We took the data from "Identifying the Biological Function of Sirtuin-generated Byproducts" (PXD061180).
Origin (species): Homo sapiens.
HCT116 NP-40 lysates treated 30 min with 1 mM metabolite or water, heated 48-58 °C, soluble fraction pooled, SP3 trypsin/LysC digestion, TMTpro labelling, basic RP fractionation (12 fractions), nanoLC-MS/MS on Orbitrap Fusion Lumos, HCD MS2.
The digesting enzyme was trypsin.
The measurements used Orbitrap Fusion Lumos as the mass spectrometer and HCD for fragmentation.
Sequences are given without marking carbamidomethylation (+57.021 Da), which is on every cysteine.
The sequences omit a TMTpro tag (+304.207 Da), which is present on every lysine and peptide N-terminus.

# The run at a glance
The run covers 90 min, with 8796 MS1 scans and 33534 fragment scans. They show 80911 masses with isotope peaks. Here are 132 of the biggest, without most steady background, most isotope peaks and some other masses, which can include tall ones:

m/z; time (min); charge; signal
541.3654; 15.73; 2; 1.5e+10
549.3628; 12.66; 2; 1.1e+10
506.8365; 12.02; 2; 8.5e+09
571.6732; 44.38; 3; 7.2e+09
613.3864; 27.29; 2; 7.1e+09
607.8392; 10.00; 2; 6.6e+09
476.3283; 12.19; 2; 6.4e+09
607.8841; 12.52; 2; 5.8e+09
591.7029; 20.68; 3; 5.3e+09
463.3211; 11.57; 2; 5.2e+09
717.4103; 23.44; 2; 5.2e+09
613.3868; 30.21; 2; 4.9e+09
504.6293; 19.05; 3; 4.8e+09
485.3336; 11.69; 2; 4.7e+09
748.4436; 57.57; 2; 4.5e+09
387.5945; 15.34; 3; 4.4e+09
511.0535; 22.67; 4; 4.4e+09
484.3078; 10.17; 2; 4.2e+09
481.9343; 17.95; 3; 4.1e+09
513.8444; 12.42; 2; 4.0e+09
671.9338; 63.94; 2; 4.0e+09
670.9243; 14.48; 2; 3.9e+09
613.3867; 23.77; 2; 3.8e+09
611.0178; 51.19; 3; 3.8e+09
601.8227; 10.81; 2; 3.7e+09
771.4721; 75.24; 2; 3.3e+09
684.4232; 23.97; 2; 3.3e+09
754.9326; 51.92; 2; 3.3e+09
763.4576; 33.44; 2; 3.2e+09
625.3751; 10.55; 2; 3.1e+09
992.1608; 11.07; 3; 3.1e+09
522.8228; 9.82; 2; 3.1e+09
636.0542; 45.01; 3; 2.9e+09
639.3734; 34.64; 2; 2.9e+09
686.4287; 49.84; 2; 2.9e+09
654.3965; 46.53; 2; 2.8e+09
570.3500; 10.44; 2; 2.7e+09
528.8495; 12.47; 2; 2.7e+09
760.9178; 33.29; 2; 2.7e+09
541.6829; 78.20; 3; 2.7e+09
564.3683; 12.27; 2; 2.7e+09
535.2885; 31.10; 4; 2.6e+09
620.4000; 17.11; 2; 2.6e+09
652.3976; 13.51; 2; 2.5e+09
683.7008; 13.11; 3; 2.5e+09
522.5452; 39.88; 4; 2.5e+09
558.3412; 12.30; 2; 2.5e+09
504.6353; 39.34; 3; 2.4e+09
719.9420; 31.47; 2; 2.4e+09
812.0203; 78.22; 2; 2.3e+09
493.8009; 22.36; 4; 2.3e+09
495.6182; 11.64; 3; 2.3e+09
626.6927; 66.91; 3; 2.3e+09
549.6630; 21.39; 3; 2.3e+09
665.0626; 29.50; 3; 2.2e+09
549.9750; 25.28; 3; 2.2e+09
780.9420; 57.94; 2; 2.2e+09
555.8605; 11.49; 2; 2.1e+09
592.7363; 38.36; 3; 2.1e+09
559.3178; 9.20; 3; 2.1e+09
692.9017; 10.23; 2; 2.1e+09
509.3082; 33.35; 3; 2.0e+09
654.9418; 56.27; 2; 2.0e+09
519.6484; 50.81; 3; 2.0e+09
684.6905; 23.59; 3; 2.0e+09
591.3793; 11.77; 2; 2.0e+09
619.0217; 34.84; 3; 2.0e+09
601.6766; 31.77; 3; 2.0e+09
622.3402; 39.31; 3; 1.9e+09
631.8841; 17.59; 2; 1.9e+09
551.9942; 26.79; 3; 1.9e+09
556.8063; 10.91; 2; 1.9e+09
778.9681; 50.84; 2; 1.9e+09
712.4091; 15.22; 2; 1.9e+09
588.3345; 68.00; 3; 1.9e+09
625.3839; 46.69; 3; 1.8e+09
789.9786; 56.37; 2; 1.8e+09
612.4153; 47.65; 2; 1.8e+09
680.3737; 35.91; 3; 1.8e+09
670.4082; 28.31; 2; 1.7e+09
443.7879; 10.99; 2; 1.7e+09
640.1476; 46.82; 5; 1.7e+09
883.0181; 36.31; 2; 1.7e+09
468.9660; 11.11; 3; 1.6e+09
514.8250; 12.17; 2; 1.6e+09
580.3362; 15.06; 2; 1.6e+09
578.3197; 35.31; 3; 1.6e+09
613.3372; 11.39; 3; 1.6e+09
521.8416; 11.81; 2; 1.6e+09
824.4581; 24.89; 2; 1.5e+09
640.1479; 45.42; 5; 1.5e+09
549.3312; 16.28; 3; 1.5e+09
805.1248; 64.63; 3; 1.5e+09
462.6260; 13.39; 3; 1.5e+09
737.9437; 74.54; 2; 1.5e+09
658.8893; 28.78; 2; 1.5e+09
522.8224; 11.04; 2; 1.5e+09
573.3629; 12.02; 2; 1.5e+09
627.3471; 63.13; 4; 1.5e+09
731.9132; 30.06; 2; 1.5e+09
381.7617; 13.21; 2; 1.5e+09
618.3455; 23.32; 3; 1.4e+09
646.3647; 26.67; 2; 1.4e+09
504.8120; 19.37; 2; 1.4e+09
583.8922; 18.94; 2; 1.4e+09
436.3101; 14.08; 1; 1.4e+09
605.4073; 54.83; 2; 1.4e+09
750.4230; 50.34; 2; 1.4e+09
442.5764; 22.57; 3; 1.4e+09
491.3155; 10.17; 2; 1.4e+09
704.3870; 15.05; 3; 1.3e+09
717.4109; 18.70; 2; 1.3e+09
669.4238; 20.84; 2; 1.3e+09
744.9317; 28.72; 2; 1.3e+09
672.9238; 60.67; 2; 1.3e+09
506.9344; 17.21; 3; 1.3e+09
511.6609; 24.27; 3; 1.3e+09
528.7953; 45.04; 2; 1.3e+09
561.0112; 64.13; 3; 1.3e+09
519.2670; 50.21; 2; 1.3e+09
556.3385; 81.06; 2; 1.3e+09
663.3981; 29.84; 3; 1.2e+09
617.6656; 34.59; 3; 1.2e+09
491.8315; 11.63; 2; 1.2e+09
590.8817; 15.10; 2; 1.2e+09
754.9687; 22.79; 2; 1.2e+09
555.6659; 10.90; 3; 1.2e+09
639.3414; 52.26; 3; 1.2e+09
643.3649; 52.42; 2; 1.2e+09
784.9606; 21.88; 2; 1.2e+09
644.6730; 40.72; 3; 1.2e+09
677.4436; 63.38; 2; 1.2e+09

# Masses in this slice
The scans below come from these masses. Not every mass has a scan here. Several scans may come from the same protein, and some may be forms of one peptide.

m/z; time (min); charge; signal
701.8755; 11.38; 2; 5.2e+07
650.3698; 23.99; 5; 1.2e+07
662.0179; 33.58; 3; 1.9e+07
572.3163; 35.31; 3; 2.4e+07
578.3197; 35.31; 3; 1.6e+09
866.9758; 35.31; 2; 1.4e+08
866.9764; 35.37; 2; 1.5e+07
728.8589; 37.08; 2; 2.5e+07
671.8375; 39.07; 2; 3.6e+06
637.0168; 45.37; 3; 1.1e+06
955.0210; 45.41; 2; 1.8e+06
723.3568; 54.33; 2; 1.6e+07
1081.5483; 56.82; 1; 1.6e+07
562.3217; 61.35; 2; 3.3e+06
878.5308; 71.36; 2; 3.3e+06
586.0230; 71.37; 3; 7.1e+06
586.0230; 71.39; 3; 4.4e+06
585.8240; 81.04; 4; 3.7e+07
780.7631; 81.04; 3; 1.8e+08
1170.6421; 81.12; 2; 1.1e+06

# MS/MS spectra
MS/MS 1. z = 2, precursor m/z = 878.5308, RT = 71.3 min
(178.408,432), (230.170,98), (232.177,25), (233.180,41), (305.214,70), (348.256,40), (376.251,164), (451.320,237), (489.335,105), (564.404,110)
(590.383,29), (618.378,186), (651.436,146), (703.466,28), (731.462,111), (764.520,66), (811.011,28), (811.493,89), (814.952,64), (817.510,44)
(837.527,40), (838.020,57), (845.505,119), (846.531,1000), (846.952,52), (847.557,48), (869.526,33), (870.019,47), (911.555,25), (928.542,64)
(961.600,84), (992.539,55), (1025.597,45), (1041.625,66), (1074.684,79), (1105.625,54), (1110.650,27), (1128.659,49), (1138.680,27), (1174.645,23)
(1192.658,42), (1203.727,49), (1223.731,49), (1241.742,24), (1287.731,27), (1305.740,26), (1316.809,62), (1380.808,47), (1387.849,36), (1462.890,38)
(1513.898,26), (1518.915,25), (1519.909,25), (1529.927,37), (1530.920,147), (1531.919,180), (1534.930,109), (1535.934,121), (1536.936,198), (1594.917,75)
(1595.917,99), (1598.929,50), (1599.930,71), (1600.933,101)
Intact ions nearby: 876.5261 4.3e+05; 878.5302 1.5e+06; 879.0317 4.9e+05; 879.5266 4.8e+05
Proposed peptide: ALELNM(ox)LSLK (firm)
Protein: Phosphoserine aminotransferase (PSAT1, Q9Y617)
Explained peaks: 305.214 -> intact tag | 348.256 -> a1 | 376.251 -> b1 | 451.320 -> y1 | 489.335 -> b2 | 564.404 -> y2 | 590.383 -> a3 | 618.378 -> b3 | 651.436 -> y3 | 703.466 -> a4 | 731.462 -> b4 | 764.520 -> y4 | 817.510 -> a5 | 845.505 -> b5 | 846.531 -> precursor-CH4SO++ | 847.557 -> y5-CH4SO | 869.526 -> precursor-H2O++ | 870.019 -> precursor-NH3++ | 911.555 -> y5 | 928.542 -> b6-CH4SO | 961.600 -> y6-CH4SO | 992.539 -> b6 | 1025.597 -> y6 | 1041.625 -> b7-CH4SO | 1074.684 -> y7-CH4SO | 1105.625 -> b7 | 1128.659 -> b8-CH4SO | 1138.680 -> y7 | 1174.645 -> b8-H2O | 1192.658 -> b8 | 1203.727 -> y8-CH4SO | 1241.742 -> b9-CH4SO | 1287.731 -> b9-H2O | 1305.740 -> b9 | 1316.809 -> y9-CH4SO | 1380.808 -> y9

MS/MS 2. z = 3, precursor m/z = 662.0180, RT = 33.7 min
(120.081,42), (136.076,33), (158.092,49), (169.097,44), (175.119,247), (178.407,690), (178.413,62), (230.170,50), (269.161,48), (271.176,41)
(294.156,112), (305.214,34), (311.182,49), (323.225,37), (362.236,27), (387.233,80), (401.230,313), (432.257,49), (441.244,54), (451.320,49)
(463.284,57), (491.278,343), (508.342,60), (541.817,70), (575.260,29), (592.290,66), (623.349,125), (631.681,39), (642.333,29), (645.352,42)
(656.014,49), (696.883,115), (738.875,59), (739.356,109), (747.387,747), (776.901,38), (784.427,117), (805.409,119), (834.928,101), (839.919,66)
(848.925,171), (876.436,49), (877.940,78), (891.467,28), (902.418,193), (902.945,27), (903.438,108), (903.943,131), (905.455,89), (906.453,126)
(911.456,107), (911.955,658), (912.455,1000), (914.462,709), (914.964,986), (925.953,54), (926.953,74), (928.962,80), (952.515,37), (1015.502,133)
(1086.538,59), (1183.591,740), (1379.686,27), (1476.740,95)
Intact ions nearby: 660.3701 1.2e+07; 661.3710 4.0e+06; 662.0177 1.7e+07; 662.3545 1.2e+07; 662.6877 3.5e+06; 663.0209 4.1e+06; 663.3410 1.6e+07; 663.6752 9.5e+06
Proposed peptide: GEPGRPALYFCGSIR (firm)
Protein: 5-hydroxymethyl-dUMP N-hydrolase (DNPH1, O43598)
Explained peaks: 120.081 -> F immonium | 136.076 -> Y immonium | 158.092 -> y1-NH3 | 169.097 -> internal PA | 175.119 -> y1 | 271.176 -> y2-NH3 | 305.214 -> intact tag | 311.182 -> internal PGR | 362.236 -> b1 | 401.230 -> b5++ | 432.257 -> y4 | 441.244 -> b6-NH3++ | 463.284 -> a2 | 491.278 -> b2 | 541.817 -> b8++ | 575.260 -> y5-NH3 | 592.290 -> y5 | 623.349 -> b9++ | 645.352 -> b4 | 656.014 -> precursor-H2O+++ | 696.883 -> b10++ | 738.875 -> y13-NH3++ | 739.356 -> y6 | 747.387 -> y13++ | 776.901 -> b11++ | 784.427 -> b5-NH3 | 805.409 -> b12++ | 839.919 -> b13-H2O++ | 848.925 -> b13++ | 902.418 -> y7 | 952.515 -> b7-NH3 | 1015.502 -> y8 | 1086.538 -> y9 | 1183.591 -> y10 | 1379.686 -> y12-NH3 | 1476.740 -> y13-NH3

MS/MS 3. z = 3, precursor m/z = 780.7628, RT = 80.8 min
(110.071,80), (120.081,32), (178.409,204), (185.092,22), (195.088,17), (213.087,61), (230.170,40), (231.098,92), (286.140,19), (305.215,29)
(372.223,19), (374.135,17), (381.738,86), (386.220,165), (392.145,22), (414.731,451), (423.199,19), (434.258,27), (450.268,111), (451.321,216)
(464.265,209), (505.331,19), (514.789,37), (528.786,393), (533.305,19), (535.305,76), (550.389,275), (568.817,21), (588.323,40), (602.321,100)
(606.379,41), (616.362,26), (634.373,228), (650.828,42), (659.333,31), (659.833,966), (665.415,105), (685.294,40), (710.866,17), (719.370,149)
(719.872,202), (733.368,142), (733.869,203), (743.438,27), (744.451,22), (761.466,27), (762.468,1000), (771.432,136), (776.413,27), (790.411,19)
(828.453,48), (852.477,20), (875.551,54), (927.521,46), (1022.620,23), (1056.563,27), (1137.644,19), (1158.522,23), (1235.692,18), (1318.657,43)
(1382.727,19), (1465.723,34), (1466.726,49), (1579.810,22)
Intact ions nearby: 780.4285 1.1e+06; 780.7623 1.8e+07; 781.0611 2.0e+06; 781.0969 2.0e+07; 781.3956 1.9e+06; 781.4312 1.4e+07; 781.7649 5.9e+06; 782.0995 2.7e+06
Proposed peptide: ETVHGVEFDFIPDVK (firm)
Protein: Phosphoserine aminotransferase (PSAT1, Q9Y617)
Explained peaks: 110.071 -> H immonium | 120.081 -> F immonium | 185.092 -> internal PD-CO | 195.088 -> internal HG | 213.087 -> internal PD | 286.140 -> internal GVE | 305.215 -> intact tag | 374.135 -> internal EFD-H2O | 381.738 -> y4++ | 386.220 -> b4++ | 392.145 -> internal EFD | 414.731 -> b5++ | 423.199 -> internal HGVE | 434.258 -> b1 | 451.321 -> y1 | 464.265 -> b6++ | 528.786 -> b7++ | 535.305 -> b2 | 550.389 -> y2 | 602.321 -> b8++ | 606.379 -> a3 | 616.362 -> b3-H2O | 634.373 -> b3 | 650.828 -> b9-H2O++ | 659.833 -> b9++ | 665.415 -> y3 | 733.368 -> b10++ | 733.869 -> b10++ iso1 | 743.438 -> a4 | 744.451 -> y4-H2O | 762.468 -> y4 | 771.432 -> b4 | 828.453 -> b5 | 875.551 -> y5 | 927.521 -> b6 | 1022.620 -> y6 | 1056.563 -> b7 | 1137.644 -> y7 | 1318.657 -> b9 | 1465.723 -> b10 | 1466.726 -> b10 iso1

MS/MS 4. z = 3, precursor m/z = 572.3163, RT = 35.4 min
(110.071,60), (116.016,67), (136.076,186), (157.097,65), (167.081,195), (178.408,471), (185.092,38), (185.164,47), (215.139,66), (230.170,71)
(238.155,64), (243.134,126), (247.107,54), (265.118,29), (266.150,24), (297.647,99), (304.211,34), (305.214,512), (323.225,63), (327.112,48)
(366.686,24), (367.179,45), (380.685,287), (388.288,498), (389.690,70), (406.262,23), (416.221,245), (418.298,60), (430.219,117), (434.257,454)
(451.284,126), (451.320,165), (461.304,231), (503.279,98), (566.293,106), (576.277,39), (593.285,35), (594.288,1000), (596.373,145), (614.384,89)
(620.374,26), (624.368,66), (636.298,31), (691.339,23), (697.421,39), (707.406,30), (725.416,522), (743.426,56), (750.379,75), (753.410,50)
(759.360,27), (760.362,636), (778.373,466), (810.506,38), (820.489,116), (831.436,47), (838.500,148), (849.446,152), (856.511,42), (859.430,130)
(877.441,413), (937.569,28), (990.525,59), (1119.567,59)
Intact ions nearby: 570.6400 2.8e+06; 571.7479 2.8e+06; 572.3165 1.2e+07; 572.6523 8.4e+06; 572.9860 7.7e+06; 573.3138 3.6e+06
Proposed peptide: ECPSVLE(-h2o)YK (fair)
Protein: Phosphoserine aminotransferase (PSAT1, Q9Y617), if the peptide is right
Explained peaks: 136.076 -> Y immonium | 157.097 -> internal PS-CO | 167.081 -> internal PS-H2O | 185.092 -> internal PS | 305.214 -> intact tag | 406.262 -> a1 | 434.257 -> b1 | 451.320 -> y1 | 566.293 -> a2 | 576.277 -> b2-H2O | 594.288 -> b2 | 596.373 -> y2-H2O | 614.384 -> y2 | 691.339 -> b3 | 707.406 -> y3-H2O | 725.416 -> y3 | 750.379 -> a4 | 760.362 -> b4-H2O | 778.373 -> b4 | 820.489 -> y4-H2O | 838.500 -> y4 | 849.446 -> a5 | 859.430 -> b5-H2O | 877.441 -> b5 | 937.569 -> y5 | 990.525 -> b6

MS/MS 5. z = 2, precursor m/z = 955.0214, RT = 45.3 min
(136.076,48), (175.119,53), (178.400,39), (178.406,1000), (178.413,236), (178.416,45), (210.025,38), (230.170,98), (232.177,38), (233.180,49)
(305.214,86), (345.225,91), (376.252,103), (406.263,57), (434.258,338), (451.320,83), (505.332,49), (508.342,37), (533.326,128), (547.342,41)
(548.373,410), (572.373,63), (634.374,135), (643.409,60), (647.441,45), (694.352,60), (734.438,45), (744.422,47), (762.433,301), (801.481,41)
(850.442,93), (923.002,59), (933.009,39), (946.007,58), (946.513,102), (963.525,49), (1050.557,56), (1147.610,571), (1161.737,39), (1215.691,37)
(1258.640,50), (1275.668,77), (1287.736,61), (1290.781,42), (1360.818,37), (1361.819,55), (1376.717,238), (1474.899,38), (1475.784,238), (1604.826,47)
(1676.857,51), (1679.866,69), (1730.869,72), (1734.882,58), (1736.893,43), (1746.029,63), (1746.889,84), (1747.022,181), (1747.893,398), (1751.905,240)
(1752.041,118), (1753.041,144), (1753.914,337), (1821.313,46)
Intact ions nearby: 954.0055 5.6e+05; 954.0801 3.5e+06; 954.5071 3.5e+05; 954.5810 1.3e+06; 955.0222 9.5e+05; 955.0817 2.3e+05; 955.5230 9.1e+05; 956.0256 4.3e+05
Proposed peptide: EVTQPSLGVGYELGR (firm)
Protein: 5-hydroxymethyl-dUMP N-hydrolase (DNPH1, O43598)
Explained peaks: 136.076 -> Y immonium | 175.119 -> y1 | 305.214 -> intact tag | 345.225 -> y3 | 406.263 -> a1 | 434.258 -> b1 | 505.332 -> a2 | 533.326 -> b2 | 634.374 -> b3 | 694.352 -> y6 | 734.438 -> a4 | 744.422 -> b4-H2O | 762.433 -> b4 | 850.442 -> y8 | 946.007 -> precursor-H2O++ | 946.513 -> b6 | 963.525 -> y9 | 1050.557 -> y10 | 1147.610 -> y11 | 1215.691 -> b9 | 1258.640 -> y12-NH3 | 1275.668 -> y12 | 1376.717 -> y13 | 1475.784 -> y14

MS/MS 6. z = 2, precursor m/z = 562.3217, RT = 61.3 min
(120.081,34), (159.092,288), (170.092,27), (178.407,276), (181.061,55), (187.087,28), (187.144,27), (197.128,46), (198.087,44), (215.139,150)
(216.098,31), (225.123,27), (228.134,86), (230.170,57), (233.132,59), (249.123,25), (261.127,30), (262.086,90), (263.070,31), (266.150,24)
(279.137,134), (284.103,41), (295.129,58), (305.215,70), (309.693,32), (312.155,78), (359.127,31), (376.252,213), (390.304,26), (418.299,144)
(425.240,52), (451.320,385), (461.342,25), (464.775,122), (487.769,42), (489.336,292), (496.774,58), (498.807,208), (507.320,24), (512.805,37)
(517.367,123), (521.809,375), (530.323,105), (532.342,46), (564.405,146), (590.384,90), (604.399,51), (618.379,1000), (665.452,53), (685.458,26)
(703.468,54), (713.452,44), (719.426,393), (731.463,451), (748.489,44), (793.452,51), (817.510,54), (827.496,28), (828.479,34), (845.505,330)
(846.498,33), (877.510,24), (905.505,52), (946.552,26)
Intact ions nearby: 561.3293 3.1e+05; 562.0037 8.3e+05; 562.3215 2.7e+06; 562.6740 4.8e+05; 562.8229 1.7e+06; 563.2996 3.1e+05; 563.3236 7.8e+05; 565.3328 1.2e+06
Against scan 1, this peptide measures about 632.42 Da lighter. The peaks in common include that scan's b1, b2, b3, b4 and b5. Shifted by that mass: scan 1's y5 to 279.137 (y2 here).
Proposed peptide: ALELNM(ox)L (firm)
Protein: Phosphoserine aminotransferase (PSAT1, Q9Y617)
Explained peaks: 215.139 -> y2-CH4SO | 261.127 -> y2-H2O | 279.137 -> y2 | 305.215 -> intact tag | 376.252 -> b1 | 461.342 -> a2 | 489.336 -> b2 | 530.323 -> precursor-CH4SO++ | 590.384 -> a3 | 618.379 -> b3 | 703.468 -> a4 | 713.452 -> b4-H2O | 731.463 -> b4 | 817.510 -> a5 | 827.496 -> b5-H2O | 828.479 -> b5-NH3 | 845.505 -> b5

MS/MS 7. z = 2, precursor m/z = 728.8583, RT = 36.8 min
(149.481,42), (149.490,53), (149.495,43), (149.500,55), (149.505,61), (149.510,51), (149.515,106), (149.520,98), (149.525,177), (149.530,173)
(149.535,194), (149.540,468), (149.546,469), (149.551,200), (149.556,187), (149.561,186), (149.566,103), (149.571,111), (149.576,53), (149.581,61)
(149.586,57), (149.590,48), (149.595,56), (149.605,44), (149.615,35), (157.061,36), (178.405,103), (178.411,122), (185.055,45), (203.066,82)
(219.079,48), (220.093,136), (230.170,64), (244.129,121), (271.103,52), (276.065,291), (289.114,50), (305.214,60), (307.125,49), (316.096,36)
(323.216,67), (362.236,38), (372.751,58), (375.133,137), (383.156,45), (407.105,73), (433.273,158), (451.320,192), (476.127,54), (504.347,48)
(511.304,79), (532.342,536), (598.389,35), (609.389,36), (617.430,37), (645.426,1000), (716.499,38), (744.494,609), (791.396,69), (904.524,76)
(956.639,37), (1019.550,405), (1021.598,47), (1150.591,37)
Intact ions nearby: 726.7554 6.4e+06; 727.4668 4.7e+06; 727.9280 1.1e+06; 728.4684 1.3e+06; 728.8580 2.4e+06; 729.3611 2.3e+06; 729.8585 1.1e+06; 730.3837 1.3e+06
Proposed peptide: GAVLVCDMSSN (firm)
Protein: Phosphoserine aminotransferase (PSAT1, Q9Y617)
Explained peaks: 203.066 -> y2-NH3 | 220.093 -> y2 | 289.114 -> y3-H2O | 305.214 -> intact tag | 307.125 -> y3 | 362.236 -> b1 | 375.133 -> internal VCD | 407.105 -> internal CDM | 433.273 -> b2 | 504.347 -> a3 | 532.342 -> b3 | 617.430 -> a4 | 645.426 -> b4 | 716.499 -> a5 | 744.494 -> b5 | 904.524 -> b6 | 1019.550 -> b7 | 1150.591 -> b8

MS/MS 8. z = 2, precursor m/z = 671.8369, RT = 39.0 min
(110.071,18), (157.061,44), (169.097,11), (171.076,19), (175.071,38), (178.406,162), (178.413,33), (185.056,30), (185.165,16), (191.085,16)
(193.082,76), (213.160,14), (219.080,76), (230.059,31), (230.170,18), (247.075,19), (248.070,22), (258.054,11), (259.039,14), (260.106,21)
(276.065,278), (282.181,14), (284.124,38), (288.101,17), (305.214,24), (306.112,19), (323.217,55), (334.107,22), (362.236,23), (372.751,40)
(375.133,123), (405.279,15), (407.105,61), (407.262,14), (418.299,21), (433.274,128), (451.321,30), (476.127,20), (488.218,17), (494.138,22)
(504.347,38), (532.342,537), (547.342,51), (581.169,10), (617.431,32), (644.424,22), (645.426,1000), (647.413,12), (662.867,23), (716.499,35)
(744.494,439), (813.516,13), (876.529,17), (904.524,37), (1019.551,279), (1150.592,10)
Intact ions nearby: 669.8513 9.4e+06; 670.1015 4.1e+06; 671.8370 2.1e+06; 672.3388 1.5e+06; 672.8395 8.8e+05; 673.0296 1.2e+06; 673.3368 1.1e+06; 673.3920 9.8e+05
Against scan 7, the neutral mass is about 114.04 Da lighter. Recurring here: scan 7's b1, b2, b3, b4, b5, b6, b7 and b8. Shifted by that mass: that scan's y3 to 193.082 (y2 here).
Proposed peptide: GAVLVCDMSS (firm)
Protein: Phosphoserine aminotransferase (PSAT1, Q9Y617)
Explained peaks: 175.071 -> y2-H2O | 185.165 -> internal VL-CO | 191.085 -> internal MS-CO | 193.082 -> y2 | 213.160 -> internal VL | 219.080 -> internal MS | 247.075 -> internal DM | 248.070 -> internal CD-CO | 260.106 -> internal VC | 276.065 -> internal CD | 305.214 -> intact tag | 306.112 -> y3-H2O | 334.107 -> internal DMS | 362.236 -> b1 | 375.133 -> internal VCD | 405.279 -> a2 | 407.105 -> internal CDM | 433.274 -> b2 | 488.218 -> internal LVCD | 494.138 -> internal CDMS | 504.347 -> a3 | 532.342 -> b3 | 581.169 -> y5-H2O | 617.431 -> a4 | 645.426 -> b4 | 716.499 -> a5 | 744.494 -> b5 | 876.529 -> a6 | 904.524 -> b6 | 1019.551 -> b7 | 1150.592 -> b8

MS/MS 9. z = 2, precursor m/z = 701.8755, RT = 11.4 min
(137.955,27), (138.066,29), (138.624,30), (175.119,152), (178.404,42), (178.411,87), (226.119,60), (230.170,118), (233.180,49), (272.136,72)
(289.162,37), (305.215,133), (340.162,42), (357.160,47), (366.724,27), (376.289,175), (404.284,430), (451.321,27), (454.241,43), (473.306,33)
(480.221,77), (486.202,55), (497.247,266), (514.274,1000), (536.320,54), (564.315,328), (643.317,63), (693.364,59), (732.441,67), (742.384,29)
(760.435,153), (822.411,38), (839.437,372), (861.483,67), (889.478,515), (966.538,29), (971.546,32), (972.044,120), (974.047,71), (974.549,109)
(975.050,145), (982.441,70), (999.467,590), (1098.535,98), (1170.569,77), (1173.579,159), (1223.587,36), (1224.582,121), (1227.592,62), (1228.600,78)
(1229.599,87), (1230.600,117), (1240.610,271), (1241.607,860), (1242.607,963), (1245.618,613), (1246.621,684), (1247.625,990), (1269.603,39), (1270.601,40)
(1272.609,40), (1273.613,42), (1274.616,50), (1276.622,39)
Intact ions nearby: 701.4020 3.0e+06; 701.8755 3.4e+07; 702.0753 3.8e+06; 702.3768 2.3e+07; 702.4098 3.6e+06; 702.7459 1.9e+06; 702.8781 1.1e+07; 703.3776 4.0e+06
Proposed peptide: VCPVEPQNR (firm)
Protein: Phosphoserine aminotransferase (PSAT1, Q9Y617)
Explained peaks: 175.119 -> y1 | 272.136 -> y2-NH3 | 289.162 -> y2 | 305.215 -> intact tag | 340.162 -> internal PQN | 357.160 -> internal CPV | 376.289 -> a1 | 404.284 -> b1 | 486.202 -> internal CPVE | 497.247 -> y4-NH3 | 514.274 -> y4 | 536.320 -> a2 | 564.315 -> b2 | 643.317 -> y5 | 693.364 -> precursor-NH3++ | 732.441 -> a4 | 742.384 -> y6 | 760.435 -> b4 | 822.411 -> y7-NH3 | 839.437 -> y7 | 861.483 -> a5 | 889.478 -> b5 | 982.441 -> y8-NH3 | 999.467 -> y8

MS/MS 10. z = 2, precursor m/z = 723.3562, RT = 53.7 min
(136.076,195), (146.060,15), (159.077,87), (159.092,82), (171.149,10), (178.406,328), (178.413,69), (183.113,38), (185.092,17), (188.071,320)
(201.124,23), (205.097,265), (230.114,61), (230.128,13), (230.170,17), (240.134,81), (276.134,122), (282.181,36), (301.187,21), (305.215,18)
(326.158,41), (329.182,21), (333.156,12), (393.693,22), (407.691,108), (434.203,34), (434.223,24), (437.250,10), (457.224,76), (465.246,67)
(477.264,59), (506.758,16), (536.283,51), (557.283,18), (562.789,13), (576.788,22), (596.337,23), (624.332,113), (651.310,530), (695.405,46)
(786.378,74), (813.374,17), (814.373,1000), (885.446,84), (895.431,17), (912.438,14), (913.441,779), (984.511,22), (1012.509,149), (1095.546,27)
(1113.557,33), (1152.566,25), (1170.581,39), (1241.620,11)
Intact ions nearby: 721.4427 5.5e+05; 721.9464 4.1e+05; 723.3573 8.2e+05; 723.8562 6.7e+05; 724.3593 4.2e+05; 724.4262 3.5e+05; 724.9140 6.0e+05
Proposed peptide: CADYVVTGAW (firm)
Protein: Phosphoserine aminotransferase (PSAT1, Q9Y617)
Explained peaks: 136.076 -> Y immonium | 159.077 -> internal TG | 159.092 -> W immonium | 183.113 -> internal VT-H2O | 201.124 -> internal VT | 205.097 -> y1 | 230.114 -> internal TGA | 276.134 -> y2 | 305.215 -> intact tag | 329.182 -> internal VTGA | 333.156 -> y3 | 434.203 -> y4 | 437.250 -> a1 | 465.246 -> b1 | 536.283 -> b2 | 651.310 -> b3 | 786.378 -> a4 | 814.373 -> b4 | 885.446 -> a5 | 895.431 -> b5-H2O | 913.441 -> b5 | 984.511 -> a6 | 1012.509 -> b6 | 1095.546 -> b7-H2O | 1113.557 -> b7 | 1152.566 -> b8-H2O | 1170.581 -> b8 | 1241.620 -> b9

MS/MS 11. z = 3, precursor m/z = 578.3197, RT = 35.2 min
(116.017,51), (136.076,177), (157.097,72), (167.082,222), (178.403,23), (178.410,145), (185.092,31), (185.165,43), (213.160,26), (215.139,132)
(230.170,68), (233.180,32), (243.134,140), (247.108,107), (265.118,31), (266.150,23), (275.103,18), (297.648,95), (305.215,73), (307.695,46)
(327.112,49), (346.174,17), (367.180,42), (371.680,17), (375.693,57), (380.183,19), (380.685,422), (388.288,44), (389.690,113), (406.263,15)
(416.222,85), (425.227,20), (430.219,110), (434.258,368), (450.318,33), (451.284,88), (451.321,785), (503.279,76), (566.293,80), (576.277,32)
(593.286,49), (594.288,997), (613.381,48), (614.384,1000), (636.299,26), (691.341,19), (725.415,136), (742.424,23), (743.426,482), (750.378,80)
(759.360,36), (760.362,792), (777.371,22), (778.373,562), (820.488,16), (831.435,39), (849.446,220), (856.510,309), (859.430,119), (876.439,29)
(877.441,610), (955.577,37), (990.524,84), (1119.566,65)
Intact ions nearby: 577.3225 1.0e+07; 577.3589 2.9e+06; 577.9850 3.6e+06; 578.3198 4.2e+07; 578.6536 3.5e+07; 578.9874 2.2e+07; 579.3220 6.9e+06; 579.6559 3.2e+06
Proposed peptide: ECPSVLEYK (firm)
Protein: Phosphoserine aminotransferase (PSAT1, Q9Y617)
Explained peaks: 136.076 -> Y immonium | 157.097 -> internal PS-CO | 167.082 -> internal PS-H2O | 185.092 -> internal PS | 185.165 -> internal VL-CO | 213.160 -> internal VL | 215.139 -> internal LE-CO | 243.134 -> internal LE | 305.215 -> intact tag | 307.695 -> y2++ | 406.263 -> a1 | 434.258 -> b1 | 451.321 -> y1 | 566.293 -> a2 | 576.277 -> b2-H2O | 594.288 -> b2 | 614.384 -> y2 | 691.341 -> b3 | 725.415 -> y3-H2O | 743.426 -> y3 | 750.378 -> a4 | 760.362 -> b4-H2O | 778.373 -> b4 | 849.446 -> a5 | 856.510 -> y4 | 859.430 -> b5-H2O | 877.441 -> b5 | 955.577 -> y5 | 990.524 -> b6 | 1119.566 -> b7

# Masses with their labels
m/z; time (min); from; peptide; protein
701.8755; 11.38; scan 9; VCPVEPQNR; PSAT1
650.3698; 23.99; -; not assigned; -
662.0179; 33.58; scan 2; GEPGRPALYFCGSIR; DNPH1
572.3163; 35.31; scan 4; ECPSVLE(-h2o)YK (uncertain); PSAT1, if the peptide is right
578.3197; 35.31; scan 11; ECPSVLEYK; PSAT1
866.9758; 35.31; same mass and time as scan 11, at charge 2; ECPSVLEYK; PSAT1
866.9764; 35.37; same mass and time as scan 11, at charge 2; ECPSVLEYK; PSAT1
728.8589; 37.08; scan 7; GAVLVCDMSSN; PSAT1
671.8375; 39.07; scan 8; GAVLVCDMSS; PSAT1
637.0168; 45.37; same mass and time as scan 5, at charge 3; EVTQPSLGVGYELGR; DNPH1
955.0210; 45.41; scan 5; EVTQPSLGVGYELGR; DNPH1
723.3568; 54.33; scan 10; CADYVVTGAW; PSAT1
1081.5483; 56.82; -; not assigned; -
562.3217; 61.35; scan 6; ALELNM(ox)L; PSAT1
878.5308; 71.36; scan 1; ALELNM(ox)LSLK; PSAT1
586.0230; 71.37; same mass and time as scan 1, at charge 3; ALELNM(ox)LSLK; PSAT1
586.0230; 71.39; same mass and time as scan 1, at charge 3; ALELNM(ox)LSLK; PSAT1
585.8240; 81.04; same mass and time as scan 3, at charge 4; ETVHGVEFDFIPDVK; PSAT1
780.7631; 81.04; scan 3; ETVHGVEFDFIPDVK; PSAT1
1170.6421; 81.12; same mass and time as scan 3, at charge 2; ETVHGVEFDFIPDVK; PSAT1

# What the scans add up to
- Scans 1, 3, 6, 7, 8, 9, 10 and 11: 8 peptides of Phosphoserine aminotransferase (PSAT1, Q9Y617). These scans cover residues 98-107, 155-180, 223-231, 290-298 and 324-333 of its 370 residues. Scan 4 may belong here too.
- Scans 2 and 5: 2 peptides of 5-hydroxymethyl-dUMP N-hydrolase (DNPH1, O43598). These scans cover residues 16-30 and 93-107 of its 174 residues.